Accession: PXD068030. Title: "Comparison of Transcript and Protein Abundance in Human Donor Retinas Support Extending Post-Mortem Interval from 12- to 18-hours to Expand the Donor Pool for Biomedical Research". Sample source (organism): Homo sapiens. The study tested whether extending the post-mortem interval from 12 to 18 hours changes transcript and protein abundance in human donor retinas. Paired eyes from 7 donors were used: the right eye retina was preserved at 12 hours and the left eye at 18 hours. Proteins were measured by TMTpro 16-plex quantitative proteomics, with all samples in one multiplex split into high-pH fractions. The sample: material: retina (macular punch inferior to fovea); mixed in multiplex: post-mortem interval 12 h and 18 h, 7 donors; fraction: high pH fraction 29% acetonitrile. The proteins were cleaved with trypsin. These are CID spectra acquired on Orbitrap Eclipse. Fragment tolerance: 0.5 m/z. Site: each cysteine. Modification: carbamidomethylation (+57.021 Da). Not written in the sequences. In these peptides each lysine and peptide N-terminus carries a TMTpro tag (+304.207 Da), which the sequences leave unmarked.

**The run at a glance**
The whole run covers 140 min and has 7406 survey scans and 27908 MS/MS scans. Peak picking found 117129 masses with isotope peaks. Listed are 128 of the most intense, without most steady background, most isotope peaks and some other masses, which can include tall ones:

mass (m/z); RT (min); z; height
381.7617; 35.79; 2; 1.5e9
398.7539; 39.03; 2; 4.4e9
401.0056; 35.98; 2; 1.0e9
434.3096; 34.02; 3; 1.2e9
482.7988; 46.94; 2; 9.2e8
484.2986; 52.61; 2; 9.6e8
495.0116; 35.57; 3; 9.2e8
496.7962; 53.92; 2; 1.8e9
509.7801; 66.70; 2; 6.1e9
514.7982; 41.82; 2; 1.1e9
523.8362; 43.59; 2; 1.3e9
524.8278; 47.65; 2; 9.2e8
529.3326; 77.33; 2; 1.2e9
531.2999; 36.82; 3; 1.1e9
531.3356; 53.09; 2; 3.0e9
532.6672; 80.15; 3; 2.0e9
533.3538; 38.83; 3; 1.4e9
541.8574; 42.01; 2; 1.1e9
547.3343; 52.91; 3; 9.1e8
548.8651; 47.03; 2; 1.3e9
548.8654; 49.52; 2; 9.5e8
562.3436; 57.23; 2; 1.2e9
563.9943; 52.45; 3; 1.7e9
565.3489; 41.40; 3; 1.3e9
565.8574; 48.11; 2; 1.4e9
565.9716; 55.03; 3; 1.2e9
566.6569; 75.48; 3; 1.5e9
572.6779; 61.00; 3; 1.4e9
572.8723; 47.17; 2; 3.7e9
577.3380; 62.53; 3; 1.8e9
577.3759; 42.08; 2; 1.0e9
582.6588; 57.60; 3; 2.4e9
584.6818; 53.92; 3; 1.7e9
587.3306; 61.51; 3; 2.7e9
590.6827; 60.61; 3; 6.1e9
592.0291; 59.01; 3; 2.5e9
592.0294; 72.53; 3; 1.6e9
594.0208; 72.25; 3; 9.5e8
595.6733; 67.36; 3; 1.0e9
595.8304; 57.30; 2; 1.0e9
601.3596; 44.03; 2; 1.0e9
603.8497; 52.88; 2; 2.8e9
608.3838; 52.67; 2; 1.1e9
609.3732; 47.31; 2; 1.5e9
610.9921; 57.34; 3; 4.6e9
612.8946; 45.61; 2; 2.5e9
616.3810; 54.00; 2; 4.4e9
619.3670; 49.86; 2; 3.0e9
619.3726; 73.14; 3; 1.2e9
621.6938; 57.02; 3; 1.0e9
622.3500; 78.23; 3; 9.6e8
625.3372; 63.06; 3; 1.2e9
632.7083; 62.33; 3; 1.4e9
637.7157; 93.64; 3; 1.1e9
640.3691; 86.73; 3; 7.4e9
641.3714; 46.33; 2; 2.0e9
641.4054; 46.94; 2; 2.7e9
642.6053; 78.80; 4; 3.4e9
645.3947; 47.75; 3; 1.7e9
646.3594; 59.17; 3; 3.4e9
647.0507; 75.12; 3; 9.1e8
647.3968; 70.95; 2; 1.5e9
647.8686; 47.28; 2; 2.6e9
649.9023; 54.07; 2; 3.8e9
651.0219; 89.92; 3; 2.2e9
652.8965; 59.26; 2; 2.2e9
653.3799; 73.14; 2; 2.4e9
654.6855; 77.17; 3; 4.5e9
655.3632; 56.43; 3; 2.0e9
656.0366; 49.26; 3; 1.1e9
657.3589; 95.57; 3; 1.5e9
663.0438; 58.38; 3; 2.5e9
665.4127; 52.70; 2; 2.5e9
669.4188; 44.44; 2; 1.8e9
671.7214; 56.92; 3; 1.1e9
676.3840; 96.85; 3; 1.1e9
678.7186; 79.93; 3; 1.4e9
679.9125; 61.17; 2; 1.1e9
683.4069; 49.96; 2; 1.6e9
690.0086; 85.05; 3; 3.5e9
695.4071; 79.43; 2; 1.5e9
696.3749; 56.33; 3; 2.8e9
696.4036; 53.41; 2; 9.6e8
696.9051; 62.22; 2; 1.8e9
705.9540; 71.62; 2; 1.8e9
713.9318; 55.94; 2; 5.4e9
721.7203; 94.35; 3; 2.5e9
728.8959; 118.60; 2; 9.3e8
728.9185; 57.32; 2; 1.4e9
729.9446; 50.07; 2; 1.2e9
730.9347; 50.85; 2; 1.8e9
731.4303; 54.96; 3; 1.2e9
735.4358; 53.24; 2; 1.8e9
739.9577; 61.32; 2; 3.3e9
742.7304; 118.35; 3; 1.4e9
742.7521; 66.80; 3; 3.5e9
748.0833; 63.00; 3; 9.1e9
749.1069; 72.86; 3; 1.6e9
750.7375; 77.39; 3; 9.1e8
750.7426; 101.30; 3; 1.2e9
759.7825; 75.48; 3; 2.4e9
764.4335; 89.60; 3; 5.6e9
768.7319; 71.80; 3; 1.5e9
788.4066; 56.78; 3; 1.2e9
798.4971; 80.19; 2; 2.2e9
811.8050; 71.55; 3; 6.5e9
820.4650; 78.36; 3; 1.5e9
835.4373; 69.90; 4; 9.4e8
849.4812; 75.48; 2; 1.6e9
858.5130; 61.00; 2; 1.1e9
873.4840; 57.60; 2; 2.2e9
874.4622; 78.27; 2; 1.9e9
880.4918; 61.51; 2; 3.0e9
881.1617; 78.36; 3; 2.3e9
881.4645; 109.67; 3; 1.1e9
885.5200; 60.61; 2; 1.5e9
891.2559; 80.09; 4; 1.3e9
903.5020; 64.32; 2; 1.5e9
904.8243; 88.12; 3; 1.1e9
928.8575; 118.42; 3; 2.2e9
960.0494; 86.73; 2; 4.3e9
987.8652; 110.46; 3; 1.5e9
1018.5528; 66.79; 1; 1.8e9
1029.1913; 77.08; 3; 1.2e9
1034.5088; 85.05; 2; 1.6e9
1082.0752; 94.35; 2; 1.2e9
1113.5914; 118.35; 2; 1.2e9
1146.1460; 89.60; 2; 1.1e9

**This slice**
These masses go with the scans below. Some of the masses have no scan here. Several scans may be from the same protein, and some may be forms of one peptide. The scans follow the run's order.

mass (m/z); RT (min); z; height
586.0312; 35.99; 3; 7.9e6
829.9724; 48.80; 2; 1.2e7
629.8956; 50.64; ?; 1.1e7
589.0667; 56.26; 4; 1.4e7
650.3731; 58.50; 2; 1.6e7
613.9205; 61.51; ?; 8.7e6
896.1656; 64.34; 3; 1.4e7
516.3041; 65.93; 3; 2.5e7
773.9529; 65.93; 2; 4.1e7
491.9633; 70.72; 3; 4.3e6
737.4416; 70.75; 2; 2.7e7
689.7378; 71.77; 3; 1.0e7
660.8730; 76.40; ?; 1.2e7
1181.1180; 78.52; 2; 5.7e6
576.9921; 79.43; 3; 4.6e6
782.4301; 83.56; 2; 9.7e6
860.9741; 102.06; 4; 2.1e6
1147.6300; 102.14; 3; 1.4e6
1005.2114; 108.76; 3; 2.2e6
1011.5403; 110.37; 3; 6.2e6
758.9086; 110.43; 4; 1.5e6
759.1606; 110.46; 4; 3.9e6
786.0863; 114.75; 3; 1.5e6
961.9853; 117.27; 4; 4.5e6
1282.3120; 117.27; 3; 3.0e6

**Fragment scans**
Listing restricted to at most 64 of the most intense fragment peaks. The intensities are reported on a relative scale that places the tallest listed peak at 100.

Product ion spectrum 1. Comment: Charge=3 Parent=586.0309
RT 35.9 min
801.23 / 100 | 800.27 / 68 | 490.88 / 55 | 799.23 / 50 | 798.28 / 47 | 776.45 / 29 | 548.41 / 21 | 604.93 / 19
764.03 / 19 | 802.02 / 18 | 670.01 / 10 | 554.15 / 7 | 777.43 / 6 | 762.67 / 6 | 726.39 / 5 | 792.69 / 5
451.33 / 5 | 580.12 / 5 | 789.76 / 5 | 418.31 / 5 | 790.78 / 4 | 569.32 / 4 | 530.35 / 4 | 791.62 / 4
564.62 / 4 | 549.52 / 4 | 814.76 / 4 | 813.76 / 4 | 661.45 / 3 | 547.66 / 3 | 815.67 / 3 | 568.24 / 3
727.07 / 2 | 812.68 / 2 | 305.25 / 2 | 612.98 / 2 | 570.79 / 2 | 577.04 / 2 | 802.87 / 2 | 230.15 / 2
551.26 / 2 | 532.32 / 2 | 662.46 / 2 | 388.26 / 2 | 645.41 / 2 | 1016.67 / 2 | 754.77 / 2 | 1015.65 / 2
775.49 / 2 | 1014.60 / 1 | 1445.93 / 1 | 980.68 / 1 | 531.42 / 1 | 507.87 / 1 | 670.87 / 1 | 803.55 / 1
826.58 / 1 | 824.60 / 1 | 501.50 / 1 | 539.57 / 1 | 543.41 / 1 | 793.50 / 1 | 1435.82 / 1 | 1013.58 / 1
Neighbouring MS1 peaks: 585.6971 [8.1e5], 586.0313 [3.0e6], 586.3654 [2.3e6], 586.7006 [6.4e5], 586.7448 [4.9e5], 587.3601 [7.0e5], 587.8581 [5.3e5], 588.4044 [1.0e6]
Identified fragments: 451.33 (y1), 548.41 (y2), 490.88 (y3 2+), 612.98 (y5 2+), 670.01 (y6 2+), 418.31 (b1), 661.45 (b3), 776.45 (b4), 604.93 (b5 2+), 530.35 (y2-H2O), 580.12 (precursor-H2O 3+), 531.42 (y2-H2O 13C), 549.52 (y2 13C), 662.46 (b3 13C), 777.43 (b4 13C)
First choice: LNEDKPK (confidence 0.90)
From: Peptidyl-prolyl cis-trans isomerase FKBP3 (FKBP3, Q00688)

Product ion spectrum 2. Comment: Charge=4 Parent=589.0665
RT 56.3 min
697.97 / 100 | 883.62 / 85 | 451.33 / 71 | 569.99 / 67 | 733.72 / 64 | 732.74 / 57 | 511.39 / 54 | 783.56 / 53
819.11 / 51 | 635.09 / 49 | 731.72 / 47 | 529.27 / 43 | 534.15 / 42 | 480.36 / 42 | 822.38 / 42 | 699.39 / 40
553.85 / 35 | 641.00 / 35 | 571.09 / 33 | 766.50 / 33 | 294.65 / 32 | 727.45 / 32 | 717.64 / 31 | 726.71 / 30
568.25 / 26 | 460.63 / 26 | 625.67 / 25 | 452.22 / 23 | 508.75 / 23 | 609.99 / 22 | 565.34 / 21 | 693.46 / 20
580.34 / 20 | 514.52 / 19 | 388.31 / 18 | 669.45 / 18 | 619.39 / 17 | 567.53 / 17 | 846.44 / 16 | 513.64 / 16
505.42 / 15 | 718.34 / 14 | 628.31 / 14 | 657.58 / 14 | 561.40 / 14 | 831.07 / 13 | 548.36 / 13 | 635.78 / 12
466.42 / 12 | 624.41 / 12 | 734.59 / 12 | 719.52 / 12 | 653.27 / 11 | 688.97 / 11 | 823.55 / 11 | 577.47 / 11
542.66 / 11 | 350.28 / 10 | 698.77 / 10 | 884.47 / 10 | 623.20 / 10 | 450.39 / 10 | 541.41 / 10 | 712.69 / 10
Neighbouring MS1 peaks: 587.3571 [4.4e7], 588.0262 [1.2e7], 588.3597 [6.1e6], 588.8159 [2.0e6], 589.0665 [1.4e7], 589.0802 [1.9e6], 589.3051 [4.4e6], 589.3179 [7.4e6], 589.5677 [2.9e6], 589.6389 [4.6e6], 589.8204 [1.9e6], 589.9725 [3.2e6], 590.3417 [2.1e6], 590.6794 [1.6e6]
Identified fragments: 451.33 (y1), 717.64 (y3), 568.25 (y7 2+), 669.45 (y9 2+), 697.97 (y10 2+), 766.50 (y11 2+), 511.39 (y11 3+), 831.07 (y12 2+), 565.34 (b2), 693.46 (b3), 822.38 (b4), 480.36 (b5 2+), 508.75 (b6 2+), 609.99 (b8 2+), 653.27 (b9 2+), 783.56 (b11 2+), 819.11 (b12 2+), 883.62 (b13 2+), 635.09 (b14 3+ or y14 3+), 823.55 (b4 13C)
First choice: FLQEHGSDSFLAEHK (confidence 0.99)
From: Peptidyl-prolyl cis-trans isomerase FKBP3 (FKBP3, Q00688)

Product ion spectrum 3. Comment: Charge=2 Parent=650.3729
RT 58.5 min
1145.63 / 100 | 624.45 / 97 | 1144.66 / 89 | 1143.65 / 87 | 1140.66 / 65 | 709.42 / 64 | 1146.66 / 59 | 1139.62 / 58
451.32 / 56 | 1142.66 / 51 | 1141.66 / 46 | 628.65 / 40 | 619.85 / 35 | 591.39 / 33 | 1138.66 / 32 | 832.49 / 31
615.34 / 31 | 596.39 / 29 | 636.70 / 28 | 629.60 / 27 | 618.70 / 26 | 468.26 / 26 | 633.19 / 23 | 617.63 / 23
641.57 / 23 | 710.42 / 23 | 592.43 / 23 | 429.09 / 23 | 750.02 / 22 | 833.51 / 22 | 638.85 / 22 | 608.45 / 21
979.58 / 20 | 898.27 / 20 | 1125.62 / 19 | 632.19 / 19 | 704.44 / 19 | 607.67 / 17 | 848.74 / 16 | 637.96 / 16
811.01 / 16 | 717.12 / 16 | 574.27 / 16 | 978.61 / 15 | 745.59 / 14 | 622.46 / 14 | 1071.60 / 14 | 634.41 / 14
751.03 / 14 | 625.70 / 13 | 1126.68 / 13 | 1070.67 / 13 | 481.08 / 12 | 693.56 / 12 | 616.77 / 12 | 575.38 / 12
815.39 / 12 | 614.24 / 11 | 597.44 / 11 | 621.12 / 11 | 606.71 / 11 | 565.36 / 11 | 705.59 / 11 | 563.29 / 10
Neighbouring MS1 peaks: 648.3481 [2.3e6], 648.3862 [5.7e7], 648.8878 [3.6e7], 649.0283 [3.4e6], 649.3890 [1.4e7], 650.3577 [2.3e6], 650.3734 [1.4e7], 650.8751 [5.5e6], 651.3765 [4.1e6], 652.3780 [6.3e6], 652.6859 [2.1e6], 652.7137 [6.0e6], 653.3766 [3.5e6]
Identified fragments: 591.39 (y5), 704.44 (y6), 832.49 (y7), 468.26 (b1), 596.39 (b2), 709.42 (b3), 978.61 (b6), 1125.62 (b7), 641.57 (precursor-H2O 2+), 597.44 (b2 13C), 705.59 (y6 13C), 710.42 (b3 13C), 1126.68 (b7 13C)
First choice: YQLPTAFR (confidence 0.80)
From: Xaa-Arg dipeptidase (PM20D2, Q8IYS1), if the peptide is right

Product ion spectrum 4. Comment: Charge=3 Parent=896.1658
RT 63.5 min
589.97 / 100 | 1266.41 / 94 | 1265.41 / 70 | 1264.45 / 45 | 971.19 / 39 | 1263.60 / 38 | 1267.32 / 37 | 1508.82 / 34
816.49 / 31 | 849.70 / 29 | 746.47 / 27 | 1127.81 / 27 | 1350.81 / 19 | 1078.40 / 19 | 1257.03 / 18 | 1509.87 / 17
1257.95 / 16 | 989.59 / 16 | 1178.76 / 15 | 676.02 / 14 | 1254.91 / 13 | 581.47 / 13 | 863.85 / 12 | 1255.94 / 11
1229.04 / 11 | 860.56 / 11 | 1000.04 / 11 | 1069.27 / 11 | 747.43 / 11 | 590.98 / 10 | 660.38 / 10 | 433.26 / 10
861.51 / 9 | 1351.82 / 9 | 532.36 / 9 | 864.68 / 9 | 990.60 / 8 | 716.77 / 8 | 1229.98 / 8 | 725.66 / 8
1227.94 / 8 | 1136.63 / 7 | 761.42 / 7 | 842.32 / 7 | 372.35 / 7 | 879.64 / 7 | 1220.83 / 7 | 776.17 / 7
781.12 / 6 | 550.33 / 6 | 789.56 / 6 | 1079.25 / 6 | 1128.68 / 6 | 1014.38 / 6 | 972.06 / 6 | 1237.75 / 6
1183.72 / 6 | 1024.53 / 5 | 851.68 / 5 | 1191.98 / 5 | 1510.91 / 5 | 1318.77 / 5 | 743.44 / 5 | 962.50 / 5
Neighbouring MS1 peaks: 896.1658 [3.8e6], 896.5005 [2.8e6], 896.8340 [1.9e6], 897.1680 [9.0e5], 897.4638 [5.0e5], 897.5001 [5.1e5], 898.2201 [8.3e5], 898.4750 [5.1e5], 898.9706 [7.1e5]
Identified fragments: 550.33 (y4), 746.47 (y6), 1178.76 (y7), 589.97 (y7 2+), 1350.81 (y9), 676.02 (y9 2+), 725.66 (y10 2+), 776.17 (y11 2+), 849.70 (y12 2+), 1014.38 (y15 2+), 1078.40 (y17 2+), 1127.81 (y18 2+), 433.26 (b1), 532.36 (b2), 660.38 (b4), 761.42 (b5), 860.56 (b6), 989.59 (b7), 1136.63 (b8), 1237.75 (b9), 1508.82 (b12), 971.19 (b13 2+), 1257.03 (b18 2+), 743.44 (b5-H2O), 1318.77 (b10-H2O), 1069.27 (b15 2+ or y17-H2O 2+), 747.43 (y6 13C), 990.60 (b7 13C), 1351.82 (y9 13C), 1509.87 (b12 13C)
First choice: QVGATVEFTVGDKPVNNFR (confidence 0.99)
From: Protein unc-119 homolog A (UNC119, Q13432)

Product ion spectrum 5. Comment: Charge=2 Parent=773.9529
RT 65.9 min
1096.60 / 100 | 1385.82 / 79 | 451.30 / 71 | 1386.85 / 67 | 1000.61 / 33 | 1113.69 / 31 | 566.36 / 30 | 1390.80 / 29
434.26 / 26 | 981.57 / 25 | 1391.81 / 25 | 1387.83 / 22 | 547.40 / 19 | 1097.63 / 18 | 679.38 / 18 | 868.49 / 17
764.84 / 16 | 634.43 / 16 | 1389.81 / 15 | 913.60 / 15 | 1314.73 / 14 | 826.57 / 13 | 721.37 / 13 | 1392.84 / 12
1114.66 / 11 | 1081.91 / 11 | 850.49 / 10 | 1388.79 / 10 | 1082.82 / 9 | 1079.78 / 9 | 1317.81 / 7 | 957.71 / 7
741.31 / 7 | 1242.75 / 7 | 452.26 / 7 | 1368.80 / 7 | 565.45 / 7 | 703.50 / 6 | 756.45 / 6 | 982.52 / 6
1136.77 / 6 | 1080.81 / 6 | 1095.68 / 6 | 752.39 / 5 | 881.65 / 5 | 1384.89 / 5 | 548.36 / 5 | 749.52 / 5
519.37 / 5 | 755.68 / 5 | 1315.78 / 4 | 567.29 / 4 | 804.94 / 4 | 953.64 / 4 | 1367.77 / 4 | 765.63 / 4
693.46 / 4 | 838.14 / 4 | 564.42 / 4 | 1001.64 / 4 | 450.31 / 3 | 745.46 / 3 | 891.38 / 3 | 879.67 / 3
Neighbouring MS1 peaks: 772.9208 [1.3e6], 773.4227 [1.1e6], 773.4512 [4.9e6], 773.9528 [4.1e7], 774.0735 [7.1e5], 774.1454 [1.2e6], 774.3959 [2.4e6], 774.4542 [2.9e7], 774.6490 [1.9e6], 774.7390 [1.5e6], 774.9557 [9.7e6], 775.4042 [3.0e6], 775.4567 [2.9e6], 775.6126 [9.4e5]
Identified fragments: 451.30 (y1), 566.36 (y2), 679.38 (y3), 826.57 (y4), 913.60 (y5), 1000.61 (y6), 1113.69 (y7), 434.26 (b1), 547.40 (b2), 634.43 (b3), 721.37 (b4), 868.49 (b5), 981.57 (b6), 1096.60 (b7), 1095.68 (y7-H2O), 703.50 (b4-H2O), 850.49 (b5-H2O), 519.37 (a2), 693.46 (a4), 953.64 (a6), 764.84 (precursor-H2O 2+), 452.26 (y1 13C), 567.29 (y2 13C), 1001.64 (y6 13C), 1097.63 (b7 13C), 1114.66 (y7 13C)
First choice: ELSSFIDK (confidence 0.99)
From: Vitamin D-binding protein (GC, P02774)

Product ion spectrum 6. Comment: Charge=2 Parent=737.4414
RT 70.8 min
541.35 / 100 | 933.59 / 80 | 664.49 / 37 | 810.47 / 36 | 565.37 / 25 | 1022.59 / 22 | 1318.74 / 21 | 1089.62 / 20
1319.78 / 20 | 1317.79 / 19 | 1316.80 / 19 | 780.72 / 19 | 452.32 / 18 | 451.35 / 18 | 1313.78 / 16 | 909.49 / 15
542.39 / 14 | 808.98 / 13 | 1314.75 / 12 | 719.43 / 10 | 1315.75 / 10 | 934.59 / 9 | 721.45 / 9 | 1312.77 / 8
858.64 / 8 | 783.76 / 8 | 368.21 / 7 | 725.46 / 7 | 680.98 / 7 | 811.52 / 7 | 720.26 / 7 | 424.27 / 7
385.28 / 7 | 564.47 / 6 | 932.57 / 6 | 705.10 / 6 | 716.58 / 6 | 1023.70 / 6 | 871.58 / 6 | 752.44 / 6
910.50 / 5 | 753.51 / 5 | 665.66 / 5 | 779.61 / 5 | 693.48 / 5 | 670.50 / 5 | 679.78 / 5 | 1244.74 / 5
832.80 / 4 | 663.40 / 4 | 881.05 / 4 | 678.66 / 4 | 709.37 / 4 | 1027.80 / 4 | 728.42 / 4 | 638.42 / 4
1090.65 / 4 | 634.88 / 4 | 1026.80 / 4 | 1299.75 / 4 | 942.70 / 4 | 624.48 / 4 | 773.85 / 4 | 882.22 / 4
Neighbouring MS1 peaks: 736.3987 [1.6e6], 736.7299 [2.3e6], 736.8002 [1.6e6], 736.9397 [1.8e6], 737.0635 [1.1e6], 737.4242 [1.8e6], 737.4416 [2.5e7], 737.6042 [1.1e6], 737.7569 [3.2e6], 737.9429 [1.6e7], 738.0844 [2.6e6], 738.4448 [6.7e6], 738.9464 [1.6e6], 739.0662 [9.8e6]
Identified fragments: 385.28 (y3), 541.35 (y5), 810.47 (y8), 909.49 (y9), 1022.59 (y10), 452.32 (b1), 565.37 (b2), 664.49 (b3), 721.45 (b4), 933.59 (b6), 1089.62 (b8), 1299.75 (b10), 638.42 (y6-H2O), 424.27 (a1), 693.48 (a4), 728.42 (precursor-H2O 2+), 542.39 (y5 13C), 665.66 (b3 13C), 811.52 (y8 13C), 910.50 (y9 13C), 934.59 (b6 13C), 1023.70 (y10 13C), 1090.65 (b8 13C)
First choice: FLVGPDGVPLR (confidence 0.99)
From: Glutathione peroxidase 1 (GPX1, P07203)

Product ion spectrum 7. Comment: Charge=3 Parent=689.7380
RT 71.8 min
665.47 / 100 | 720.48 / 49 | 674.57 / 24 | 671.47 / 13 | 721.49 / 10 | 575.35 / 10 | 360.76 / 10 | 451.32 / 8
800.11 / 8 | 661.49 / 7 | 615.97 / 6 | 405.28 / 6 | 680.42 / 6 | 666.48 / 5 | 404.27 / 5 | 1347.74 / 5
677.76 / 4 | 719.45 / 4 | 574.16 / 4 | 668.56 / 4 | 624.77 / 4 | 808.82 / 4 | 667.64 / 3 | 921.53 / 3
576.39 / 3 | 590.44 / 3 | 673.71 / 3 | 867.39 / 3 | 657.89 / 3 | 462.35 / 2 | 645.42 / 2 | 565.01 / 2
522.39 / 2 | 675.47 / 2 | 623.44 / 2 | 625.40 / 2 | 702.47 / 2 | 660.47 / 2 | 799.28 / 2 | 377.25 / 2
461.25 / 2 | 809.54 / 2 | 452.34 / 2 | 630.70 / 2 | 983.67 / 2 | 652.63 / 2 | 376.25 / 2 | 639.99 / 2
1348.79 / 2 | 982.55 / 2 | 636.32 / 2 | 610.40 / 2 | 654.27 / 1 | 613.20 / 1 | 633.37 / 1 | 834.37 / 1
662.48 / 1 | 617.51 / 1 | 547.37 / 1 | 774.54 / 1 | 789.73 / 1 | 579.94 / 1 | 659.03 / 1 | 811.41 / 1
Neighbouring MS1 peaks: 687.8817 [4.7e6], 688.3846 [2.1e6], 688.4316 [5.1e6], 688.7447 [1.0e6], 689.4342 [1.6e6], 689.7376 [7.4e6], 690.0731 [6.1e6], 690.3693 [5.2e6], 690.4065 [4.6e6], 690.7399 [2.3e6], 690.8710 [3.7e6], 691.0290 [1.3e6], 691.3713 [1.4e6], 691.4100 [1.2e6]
Identified fragments: 451.32 (y1), 522.39 (y2), 623.44 (y3), 720.48 (y4), 360.76 (y4 2+), 921.53 (b5), 624.77 (b8 2+), 1347.74 (b9), 674.57 (b9 2+), 615.97 (b8-H2O 2+), 665.47 (b9-H2O 2+), 800.11 (b12-H2O 2+), 452.34 (y1 13C), 721.49 (y4 13C), 1348.79 (b9 13C)
First choice: IEVQFPETVPTAK (confidence 0.99)
From: Contactin-4 (CNTN4, Q8IWV2)

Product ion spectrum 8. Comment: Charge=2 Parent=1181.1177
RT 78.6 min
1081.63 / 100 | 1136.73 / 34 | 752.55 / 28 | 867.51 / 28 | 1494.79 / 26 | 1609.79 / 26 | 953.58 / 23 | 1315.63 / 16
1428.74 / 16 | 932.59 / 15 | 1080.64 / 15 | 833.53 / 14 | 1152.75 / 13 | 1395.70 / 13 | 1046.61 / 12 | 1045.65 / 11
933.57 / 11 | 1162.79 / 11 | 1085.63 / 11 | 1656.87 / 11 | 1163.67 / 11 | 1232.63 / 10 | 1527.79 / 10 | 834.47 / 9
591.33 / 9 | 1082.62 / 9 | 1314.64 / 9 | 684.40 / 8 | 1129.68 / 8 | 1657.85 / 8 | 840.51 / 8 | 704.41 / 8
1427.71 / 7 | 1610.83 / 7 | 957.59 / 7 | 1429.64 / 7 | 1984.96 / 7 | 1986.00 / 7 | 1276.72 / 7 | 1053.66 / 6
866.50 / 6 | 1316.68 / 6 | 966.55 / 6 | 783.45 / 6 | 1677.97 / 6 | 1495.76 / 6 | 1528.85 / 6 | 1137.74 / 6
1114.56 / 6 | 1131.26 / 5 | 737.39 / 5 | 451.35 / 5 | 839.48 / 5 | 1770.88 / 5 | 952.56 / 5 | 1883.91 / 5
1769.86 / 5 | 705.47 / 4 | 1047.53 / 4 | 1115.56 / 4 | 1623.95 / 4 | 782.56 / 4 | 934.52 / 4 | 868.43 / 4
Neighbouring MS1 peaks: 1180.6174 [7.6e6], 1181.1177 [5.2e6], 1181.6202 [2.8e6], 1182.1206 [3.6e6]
Identified fragments: 451.35 (y1), 752.55 (y4), 867.51 (y5), 966.55 (y6), 1129.68 (y7), 1276.72 (y8), 1677.97 (y11), 839.48 (y11 2+), 684.40 (b3), 957.59 (b5), 1085.63 (b6), 1232.63 (b7), 1395.70 (b8), 1494.79 (b9), 1609.79 (b10), 1769.86 (a12), 868.43 (y5 13C), 1495.76 (b9 13C), 1610.83 (b10 13C)
First choice: YTDCLQFYVN[+0.9840]STLK (confidence 0.99)
From: Isoform RTN1-C of Reticulon-1 (RTN1, Q16799-3) (or a close relative)

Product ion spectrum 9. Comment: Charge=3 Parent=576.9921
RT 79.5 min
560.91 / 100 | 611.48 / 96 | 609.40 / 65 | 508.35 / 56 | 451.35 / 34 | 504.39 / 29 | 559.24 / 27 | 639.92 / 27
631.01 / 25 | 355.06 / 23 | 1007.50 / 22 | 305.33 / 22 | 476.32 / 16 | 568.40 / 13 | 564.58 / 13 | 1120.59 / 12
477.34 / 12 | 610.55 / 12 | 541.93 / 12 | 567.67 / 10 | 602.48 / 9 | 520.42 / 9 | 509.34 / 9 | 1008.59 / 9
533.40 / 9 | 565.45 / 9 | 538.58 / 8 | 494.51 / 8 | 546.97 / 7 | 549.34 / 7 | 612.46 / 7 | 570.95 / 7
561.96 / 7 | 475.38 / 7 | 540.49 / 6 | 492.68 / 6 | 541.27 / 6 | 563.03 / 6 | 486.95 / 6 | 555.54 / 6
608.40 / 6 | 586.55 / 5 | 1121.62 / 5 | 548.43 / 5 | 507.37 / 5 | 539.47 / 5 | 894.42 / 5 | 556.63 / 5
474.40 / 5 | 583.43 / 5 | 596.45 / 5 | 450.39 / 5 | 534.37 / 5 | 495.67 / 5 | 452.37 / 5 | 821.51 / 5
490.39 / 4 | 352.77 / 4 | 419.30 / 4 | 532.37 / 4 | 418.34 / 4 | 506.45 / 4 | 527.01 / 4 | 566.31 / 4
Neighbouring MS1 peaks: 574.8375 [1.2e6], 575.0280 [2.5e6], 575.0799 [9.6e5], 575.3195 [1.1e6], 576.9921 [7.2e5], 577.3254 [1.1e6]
Identified fragments: 451.35 (y1), 508.35 (y2), 609.40 (y3), 305.33 (y3 2+), 608.40 (b3), 532.37 (b8 2+), 1120.59 (b9), 560.91 (b9 2+), 611.48 (b10 2+), 490.39 (y2-H2O), 602.48 (b10-H2O 2+), 631.01 (b11-H2O 2+), 452.37 (y1 13C), 509.34 (y2 13C), 610.55 (y3 13C)
First choice: ESSLDGLGGTGK (confidence 0.50)
From: RelA-associated inhibitor (PPP1R13L, Q8WUF5), if the peptide is right

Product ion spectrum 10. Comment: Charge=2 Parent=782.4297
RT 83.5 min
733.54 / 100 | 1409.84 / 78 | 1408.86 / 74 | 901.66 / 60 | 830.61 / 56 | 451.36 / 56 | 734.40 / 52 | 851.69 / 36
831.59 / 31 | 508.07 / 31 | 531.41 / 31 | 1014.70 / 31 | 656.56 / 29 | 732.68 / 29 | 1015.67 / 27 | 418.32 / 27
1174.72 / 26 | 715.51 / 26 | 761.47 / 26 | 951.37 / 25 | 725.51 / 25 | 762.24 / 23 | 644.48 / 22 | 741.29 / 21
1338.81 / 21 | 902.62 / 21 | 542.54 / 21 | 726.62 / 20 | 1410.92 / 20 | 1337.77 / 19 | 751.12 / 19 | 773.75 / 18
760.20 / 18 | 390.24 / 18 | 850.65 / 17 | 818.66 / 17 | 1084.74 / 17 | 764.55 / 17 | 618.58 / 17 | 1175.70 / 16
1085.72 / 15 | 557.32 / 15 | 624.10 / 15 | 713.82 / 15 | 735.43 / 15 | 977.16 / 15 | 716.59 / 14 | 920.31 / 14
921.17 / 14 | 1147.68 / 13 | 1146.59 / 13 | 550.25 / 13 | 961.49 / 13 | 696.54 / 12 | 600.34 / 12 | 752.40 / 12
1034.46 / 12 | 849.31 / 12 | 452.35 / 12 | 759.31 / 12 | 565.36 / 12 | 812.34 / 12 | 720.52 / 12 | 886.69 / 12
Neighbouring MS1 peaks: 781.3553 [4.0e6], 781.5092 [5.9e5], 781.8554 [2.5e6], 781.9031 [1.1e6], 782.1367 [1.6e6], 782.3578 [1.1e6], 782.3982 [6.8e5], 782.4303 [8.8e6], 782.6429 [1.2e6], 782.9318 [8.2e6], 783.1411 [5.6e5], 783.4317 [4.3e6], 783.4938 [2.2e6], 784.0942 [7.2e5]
Identified fragments: 390.24 (y3), 550.25 (y4), 734.40 (y6), 849.31 (y7), 920.31 (y8), 1146.59 (y10), 418.32 (b1), 531.41 (b2), 644.48 (b3), 715.51 (b4), 830.61 (b5), 901.66 (b6), 1014.70 (b7), 1174.72 (b8), 1337.77 (b9), 1408.86 (b10), 773.75 (precursor-H2O 2+), 716.59 (b4 13C), 735.43 (y6 13C), 831.59 (b5 13C), 902.62 (b6 13C), 1175.70 (b8 13C), 1409.84 (b10 13C)
First choice: LILADALCYAH (confidence 0.99)
From: Cytosol aminopeptidase (LAP3, P28838)

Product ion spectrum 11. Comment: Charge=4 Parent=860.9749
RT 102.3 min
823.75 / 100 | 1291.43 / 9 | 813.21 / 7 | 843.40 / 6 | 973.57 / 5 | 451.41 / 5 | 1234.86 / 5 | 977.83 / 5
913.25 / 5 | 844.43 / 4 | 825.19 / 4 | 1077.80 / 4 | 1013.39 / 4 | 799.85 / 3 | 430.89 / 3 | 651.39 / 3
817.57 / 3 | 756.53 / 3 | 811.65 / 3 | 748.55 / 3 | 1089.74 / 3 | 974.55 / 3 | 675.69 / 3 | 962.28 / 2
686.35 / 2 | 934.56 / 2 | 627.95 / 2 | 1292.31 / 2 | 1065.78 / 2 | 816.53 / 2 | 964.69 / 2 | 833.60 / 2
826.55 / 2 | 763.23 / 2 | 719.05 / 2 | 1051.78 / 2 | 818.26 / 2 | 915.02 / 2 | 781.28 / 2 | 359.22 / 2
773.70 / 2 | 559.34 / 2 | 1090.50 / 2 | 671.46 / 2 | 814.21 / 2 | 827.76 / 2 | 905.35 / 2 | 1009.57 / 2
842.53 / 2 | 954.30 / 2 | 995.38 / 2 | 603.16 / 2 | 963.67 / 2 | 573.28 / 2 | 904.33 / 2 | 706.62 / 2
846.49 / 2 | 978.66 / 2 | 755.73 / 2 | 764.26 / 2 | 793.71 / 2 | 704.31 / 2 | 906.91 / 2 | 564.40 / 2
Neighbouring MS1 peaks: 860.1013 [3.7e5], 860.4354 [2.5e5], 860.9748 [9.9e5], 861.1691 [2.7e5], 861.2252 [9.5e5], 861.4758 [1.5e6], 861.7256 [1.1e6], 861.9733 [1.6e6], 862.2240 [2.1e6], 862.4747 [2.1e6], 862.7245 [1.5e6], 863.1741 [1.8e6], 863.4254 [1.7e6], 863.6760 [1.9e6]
Identified fragments: 430.89 (y8 2+), 627.95 (b10 2+), 756.53 (b13 2+), 913.25 (b16 2+), 977.83 (b17 2+), 1077.80 (b19 2+), 823.75 (b22 3+), 1291.43 (b23 2+), 843.40 (y8-NH3)
First choice: SALRPSGPALSGLLSLEAEENALPGFAEALR (confidence 0.99)
From: Phosphopantothenate--cysteine ligase (PPCS, Q9HAB8)

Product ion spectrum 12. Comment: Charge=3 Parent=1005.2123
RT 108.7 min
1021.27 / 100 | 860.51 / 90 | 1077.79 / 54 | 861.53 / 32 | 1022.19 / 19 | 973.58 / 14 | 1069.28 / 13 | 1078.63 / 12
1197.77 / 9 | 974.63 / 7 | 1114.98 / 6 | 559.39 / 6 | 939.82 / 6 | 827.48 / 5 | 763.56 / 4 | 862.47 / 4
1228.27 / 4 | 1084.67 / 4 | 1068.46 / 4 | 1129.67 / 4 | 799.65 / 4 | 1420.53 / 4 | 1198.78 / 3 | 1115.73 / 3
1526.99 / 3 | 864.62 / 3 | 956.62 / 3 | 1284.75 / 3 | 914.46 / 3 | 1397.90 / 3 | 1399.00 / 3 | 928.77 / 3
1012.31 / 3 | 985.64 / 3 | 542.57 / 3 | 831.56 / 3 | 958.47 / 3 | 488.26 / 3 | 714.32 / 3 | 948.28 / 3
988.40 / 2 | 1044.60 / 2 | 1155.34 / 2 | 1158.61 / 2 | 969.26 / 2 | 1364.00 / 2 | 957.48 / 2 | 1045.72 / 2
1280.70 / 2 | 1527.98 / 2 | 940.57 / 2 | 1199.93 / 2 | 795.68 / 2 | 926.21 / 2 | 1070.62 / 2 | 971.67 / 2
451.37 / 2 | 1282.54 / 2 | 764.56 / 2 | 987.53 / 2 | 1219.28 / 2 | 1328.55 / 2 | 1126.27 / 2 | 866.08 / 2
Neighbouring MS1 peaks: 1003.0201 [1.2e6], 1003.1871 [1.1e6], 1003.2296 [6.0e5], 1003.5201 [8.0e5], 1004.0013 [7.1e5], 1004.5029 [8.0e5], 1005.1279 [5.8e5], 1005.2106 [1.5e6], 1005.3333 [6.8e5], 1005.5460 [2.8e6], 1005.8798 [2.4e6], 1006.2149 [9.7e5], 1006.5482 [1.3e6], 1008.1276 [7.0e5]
Identified fragments: 488.26 (y4), 559.39 (y5), 763.56 (y7), 860.51 (y8), 973.58 (y9), 1044.60 (y10), 1158.61 (y11), 827.48 (b6), 971.67 (b8), 1084.67 (b9), 1197.77 (b10), 1284.75 (b11), 1397.90 (b12), 1526.99 (b13), 985.64 (b17 2+), 1021.27 (b18 2+), 1077.79 (b19 2+), 1228.27 (b22 2+), 764.56 (y7 13C), 861.53 (y8 13C), 974.63 (y9 13C), 1198.78 (b10 13C), 1399.00 (b12 13C), 1527.98 (b13 13C)
First choice: PSGPALSGLLSLEAEENALPGFAEALR (confidence 0.99)
From: Phosphopantothenate--cysteine ligase (PPCS, Q9HAB8)

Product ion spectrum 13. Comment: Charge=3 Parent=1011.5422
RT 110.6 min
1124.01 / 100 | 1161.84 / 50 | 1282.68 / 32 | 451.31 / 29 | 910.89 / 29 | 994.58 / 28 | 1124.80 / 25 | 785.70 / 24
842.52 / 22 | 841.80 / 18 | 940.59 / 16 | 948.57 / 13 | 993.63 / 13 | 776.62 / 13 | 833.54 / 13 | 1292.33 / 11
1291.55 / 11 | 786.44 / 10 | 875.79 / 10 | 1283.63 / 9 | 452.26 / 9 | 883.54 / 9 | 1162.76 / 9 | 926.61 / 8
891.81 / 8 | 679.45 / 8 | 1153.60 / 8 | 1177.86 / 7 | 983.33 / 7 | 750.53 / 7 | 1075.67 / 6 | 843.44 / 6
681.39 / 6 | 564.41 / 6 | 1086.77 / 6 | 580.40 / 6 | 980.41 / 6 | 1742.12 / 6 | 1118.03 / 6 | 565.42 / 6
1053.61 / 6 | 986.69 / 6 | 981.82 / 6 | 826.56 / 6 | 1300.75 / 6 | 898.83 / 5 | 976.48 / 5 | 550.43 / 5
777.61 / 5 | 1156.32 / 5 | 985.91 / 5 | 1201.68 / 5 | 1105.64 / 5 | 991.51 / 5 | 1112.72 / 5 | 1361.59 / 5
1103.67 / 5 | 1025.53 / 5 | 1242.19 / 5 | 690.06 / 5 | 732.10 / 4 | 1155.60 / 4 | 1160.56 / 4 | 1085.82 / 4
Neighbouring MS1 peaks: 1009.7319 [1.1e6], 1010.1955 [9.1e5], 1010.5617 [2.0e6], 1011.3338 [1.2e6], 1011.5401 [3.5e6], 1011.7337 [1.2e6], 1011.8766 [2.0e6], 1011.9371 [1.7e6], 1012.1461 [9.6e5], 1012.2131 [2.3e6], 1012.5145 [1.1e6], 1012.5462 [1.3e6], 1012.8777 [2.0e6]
Identified fragments: 451.31 (y1), 550.43 (y2), 679.45 (y3), 826.56 (y4), 883.54 (y5), 940.59 (y6), 1053.61 (y7), 1025.53 (b6), 1153.60 (b8), 1282.68 (b9), 1075.67 (b18 2+), 1177.86 (b20 2+), 1291.55 (b22 2+), 875.79 (b14 2+ or y14 2+), 452.26 (y1 13C), 1283.63 (b9 13C)
First choice: VFMEDVGAEPGSILTELGGFEVK (confidence 0.99)
From: E3 ubiquitin-protein ligase UBR5 (UBR5, O95071)

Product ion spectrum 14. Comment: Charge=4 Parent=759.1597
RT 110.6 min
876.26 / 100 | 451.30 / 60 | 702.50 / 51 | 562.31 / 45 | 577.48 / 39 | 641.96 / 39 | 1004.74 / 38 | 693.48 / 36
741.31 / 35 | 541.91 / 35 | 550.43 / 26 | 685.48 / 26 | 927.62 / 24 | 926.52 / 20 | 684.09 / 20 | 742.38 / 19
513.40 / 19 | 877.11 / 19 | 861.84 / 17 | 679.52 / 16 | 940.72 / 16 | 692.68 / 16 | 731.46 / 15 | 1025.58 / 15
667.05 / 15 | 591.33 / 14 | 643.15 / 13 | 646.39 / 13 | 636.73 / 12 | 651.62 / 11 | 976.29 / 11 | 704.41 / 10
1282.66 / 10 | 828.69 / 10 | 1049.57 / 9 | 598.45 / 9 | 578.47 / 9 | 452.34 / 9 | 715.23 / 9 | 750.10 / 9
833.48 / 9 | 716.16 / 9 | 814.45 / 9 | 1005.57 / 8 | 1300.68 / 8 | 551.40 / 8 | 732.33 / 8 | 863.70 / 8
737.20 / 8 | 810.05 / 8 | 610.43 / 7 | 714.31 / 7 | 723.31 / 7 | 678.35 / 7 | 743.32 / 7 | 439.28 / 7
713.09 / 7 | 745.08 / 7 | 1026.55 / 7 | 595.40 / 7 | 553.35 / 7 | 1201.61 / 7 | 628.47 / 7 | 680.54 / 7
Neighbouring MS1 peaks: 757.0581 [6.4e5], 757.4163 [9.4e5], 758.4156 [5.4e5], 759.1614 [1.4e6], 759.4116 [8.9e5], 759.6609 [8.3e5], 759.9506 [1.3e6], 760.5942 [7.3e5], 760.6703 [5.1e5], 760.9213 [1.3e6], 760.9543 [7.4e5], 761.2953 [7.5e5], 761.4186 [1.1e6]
Identified fragments: 451.30 (y1), 550.43 (y2), 679.52 (y3), 876.26 (y14 2+), 976.29 (y16 2+), 1004.74 (y17 2+), 926.52 (b5), 1025.58 (b6), 541.91 (b7 2+), 577.48 (b8 2+), 1282.66 (b9), 641.96 (b9 2+), 810.05 (b13-H2O 2+), 940.72 (y15 2+ or y6), 452.34 (y1 13C), 680.54 (y3 13C), 1026.55 (b6 13C)
First choice: VFMEDVGAEPGSILTELGGFEVK selected as M+1 (confidence 0.90)
From: E3 ubiquitin-protein ligase UBR5 (UBR5, O95071)

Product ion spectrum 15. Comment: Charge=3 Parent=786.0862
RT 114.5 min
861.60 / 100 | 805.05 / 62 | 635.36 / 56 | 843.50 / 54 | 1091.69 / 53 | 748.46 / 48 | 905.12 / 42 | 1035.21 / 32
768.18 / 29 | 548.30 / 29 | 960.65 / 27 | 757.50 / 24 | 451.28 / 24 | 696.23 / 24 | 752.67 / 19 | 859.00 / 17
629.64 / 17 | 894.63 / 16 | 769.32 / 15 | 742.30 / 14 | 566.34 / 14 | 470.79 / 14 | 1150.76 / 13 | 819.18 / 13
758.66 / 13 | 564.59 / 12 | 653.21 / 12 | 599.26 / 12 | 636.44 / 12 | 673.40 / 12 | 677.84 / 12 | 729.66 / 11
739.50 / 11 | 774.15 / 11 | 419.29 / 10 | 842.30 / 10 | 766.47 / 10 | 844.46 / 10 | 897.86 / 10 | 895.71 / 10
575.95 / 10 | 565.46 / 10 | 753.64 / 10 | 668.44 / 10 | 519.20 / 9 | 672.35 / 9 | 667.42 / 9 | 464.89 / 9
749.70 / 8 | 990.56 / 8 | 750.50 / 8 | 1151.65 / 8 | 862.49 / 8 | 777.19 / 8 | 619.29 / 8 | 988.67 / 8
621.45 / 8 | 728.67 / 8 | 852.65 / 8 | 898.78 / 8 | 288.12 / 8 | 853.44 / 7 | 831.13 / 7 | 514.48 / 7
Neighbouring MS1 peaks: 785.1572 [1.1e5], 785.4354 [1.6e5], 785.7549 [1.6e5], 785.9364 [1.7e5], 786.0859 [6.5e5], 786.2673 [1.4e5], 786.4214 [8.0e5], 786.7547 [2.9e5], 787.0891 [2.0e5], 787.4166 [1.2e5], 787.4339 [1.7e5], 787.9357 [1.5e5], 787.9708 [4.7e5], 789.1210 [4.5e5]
Identified fragments: 288.12 (y2), 419.29 (y3), 548.30 (y4), 635.36 (y5), 748.46 (y6), 990.56 (y8), 757.50 (y13 2+), 831.13 (y14 2+), 843.50 (b4), 1150.76 (b7), 619.29 (b8 2+), 805.05 (b11 2+), 905.12 (b13 2+), 1035.21 (b15 2+), 1091.69 (b16 2+), 739.50 (b10-H2O 2+), 852.65 (b12-H2O 2+), 960.65 (b14-H2O 2+), 668.44 (a3), 861.60 (y7 or b12 2+), 636.44 (y5 13C), 1151.65 (b7 13C)
First choice: IYDFPPLSEELISEMIR (confidence 0.99)
From: Protein unc-119 homolog A (UNC119, Q13432)

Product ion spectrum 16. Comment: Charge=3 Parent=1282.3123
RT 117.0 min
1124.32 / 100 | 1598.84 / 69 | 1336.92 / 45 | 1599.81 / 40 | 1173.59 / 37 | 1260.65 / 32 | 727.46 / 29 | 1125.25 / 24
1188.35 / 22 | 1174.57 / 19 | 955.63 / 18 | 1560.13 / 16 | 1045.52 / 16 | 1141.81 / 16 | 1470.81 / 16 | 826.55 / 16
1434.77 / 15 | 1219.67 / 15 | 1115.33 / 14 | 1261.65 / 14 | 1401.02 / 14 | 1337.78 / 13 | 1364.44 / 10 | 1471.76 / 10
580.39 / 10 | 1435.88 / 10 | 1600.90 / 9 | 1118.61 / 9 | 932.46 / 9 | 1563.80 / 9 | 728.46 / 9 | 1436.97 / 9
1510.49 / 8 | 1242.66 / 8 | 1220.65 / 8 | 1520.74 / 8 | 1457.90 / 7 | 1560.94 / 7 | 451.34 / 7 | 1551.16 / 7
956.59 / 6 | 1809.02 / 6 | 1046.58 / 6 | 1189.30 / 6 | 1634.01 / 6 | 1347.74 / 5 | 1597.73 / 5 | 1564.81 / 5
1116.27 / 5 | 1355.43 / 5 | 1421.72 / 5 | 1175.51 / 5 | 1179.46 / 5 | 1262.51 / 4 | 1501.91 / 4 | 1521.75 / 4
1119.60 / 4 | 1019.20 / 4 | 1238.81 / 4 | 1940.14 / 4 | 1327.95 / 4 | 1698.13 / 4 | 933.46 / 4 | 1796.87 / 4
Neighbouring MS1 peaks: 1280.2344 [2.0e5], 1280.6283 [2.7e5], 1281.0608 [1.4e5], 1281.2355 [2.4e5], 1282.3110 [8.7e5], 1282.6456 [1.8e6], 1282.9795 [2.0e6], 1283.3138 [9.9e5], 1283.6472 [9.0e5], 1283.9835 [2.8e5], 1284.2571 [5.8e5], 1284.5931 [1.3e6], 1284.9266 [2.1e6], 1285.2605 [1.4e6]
Identified fragments: 451.34 (y1), 580.39 (y2), 727.46 (y3), 826.55 (y4), 955.63 (y5), 1118.61 (y6), 1219.67 (y7), 1347.74 (y8), 1434.77 (y9), 1563.80 (y10), 1124.32 (y16 2+), 1188.35 (y17 2+), 1336.92 (y20 2+), 1401.02 (y21 2+), 932.46 (b5), 1045.52 (b6), 1173.59 (b7), 1260.65 (b8), 1470.81 (b10), 1598.84 (b11), 1809.02 (b13), 1940.14 (b14), 1141.81 (b17 2+), 1364.44 (b21 2+), 1510.49 (b23 2+), 1560.13 (b24 2+), 1698.13 (b26 2+), 1115.33 (y16-H2O 2+), 1242.66 (b8-H2O), 728.46 (y3 13C), 933.46 (b5 13C), 956.59 (y5 13C), 1046.58 (b6 13C), 1119.60 (y6 13C), 1174.57 (b7 13C), 1220.65 (y7 13C), 1261.65 (b8 13C), 1435.88 (y9 13C), 1471.76 (b10 13C), 1564.81 (y10 13C), 1599.81 (b11 13C)
First choice: GYEDYLQSPLQPLMDNLESQTYEVFEK (confidence 0.99)
From: Protein arginine N-methyltransferase 5 (PRMT5, O14744)

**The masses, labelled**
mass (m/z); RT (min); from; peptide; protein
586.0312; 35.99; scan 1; LNEDKPK; FKBP3
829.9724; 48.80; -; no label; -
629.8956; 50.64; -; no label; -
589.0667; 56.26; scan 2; FLQEHGSDSFLAEHK; FKBP3
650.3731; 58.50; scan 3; YQLPTAFR (uncertain); PM20D2, if the peptide is right
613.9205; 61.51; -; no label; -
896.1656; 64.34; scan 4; QVGATVEFTVGDKPVNNFR; UNC119
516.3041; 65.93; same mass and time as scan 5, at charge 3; ELSSFIDK; GC
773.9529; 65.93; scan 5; ELSSFIDK; GC
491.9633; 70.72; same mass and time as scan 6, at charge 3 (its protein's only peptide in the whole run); FLVGPDGVPLR; GPX1 (rests on one peptide)
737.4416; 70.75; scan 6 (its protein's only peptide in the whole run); FLVGPDGVPLR; GPX1 (rests on one peptide)
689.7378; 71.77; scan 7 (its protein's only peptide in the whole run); IEVQFPETVPTAK; CNTN4 (rests on one peptide)
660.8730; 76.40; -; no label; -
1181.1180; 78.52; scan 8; YTDCLQFYVN[+0.9840]STLK; RTN1 (or a close relative)
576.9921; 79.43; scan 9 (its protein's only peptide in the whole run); ESSLDGLGGTGK (only a guess); PPP1R13L, if the peptide is right (rests on one peptide)
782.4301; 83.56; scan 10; LILADALCYAH; LAP3
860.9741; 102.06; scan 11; SALRPSGPALSGLLSLEAEENALPGFAEALR; PPCS
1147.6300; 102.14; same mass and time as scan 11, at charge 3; SALRPSGPALSGLLSLEAEENALPGFAEALR; PPCS
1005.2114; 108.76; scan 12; PSGPALSGLLSLEAEENALPGFAEALR; PPCS
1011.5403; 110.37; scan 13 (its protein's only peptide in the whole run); VFMEDVGAEPGSILTELGGFEVK; UBR5 (rests on one peptide)
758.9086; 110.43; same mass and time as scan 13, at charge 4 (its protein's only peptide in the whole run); VFMEDVGAEPGSILTELGGFEVK; UBR5 (rests on one peptide)
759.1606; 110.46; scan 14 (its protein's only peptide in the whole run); VFMEDVGAEPGSILTELGGFEVK selected as M+1; UBR5 (rests on one peptide)
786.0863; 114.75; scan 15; IYDFPPLSEELISEMIR; UNC119
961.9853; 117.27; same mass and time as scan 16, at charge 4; GYEDYLQSPLQPLMDNLESQTYEVFEK; PRMT5
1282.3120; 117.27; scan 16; GYEDYLQSPLQPLMDNLESQTYEVFEK; PRMT5

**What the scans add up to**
- Scans 1 and 2: 2 peptides of Peptidyl-prolyl cis-trans isomerase FKBP3 (FKBP3, Q00688). These scans cover residues 28-42 and 90-96 of its 224 residues.
- Scans 4 and 15: 2 peptides of Protein unc-119 homolog A (UNC119, Q13432). These scans cover residues 142-160 and 193-209 of its 240 residues.
- Scans 11 and 12: 2 peptides of Phosphopantothenate--cysteine ligase (PPCS, Q9HAB8). These scans cover residues 103-133 of its 311 residues.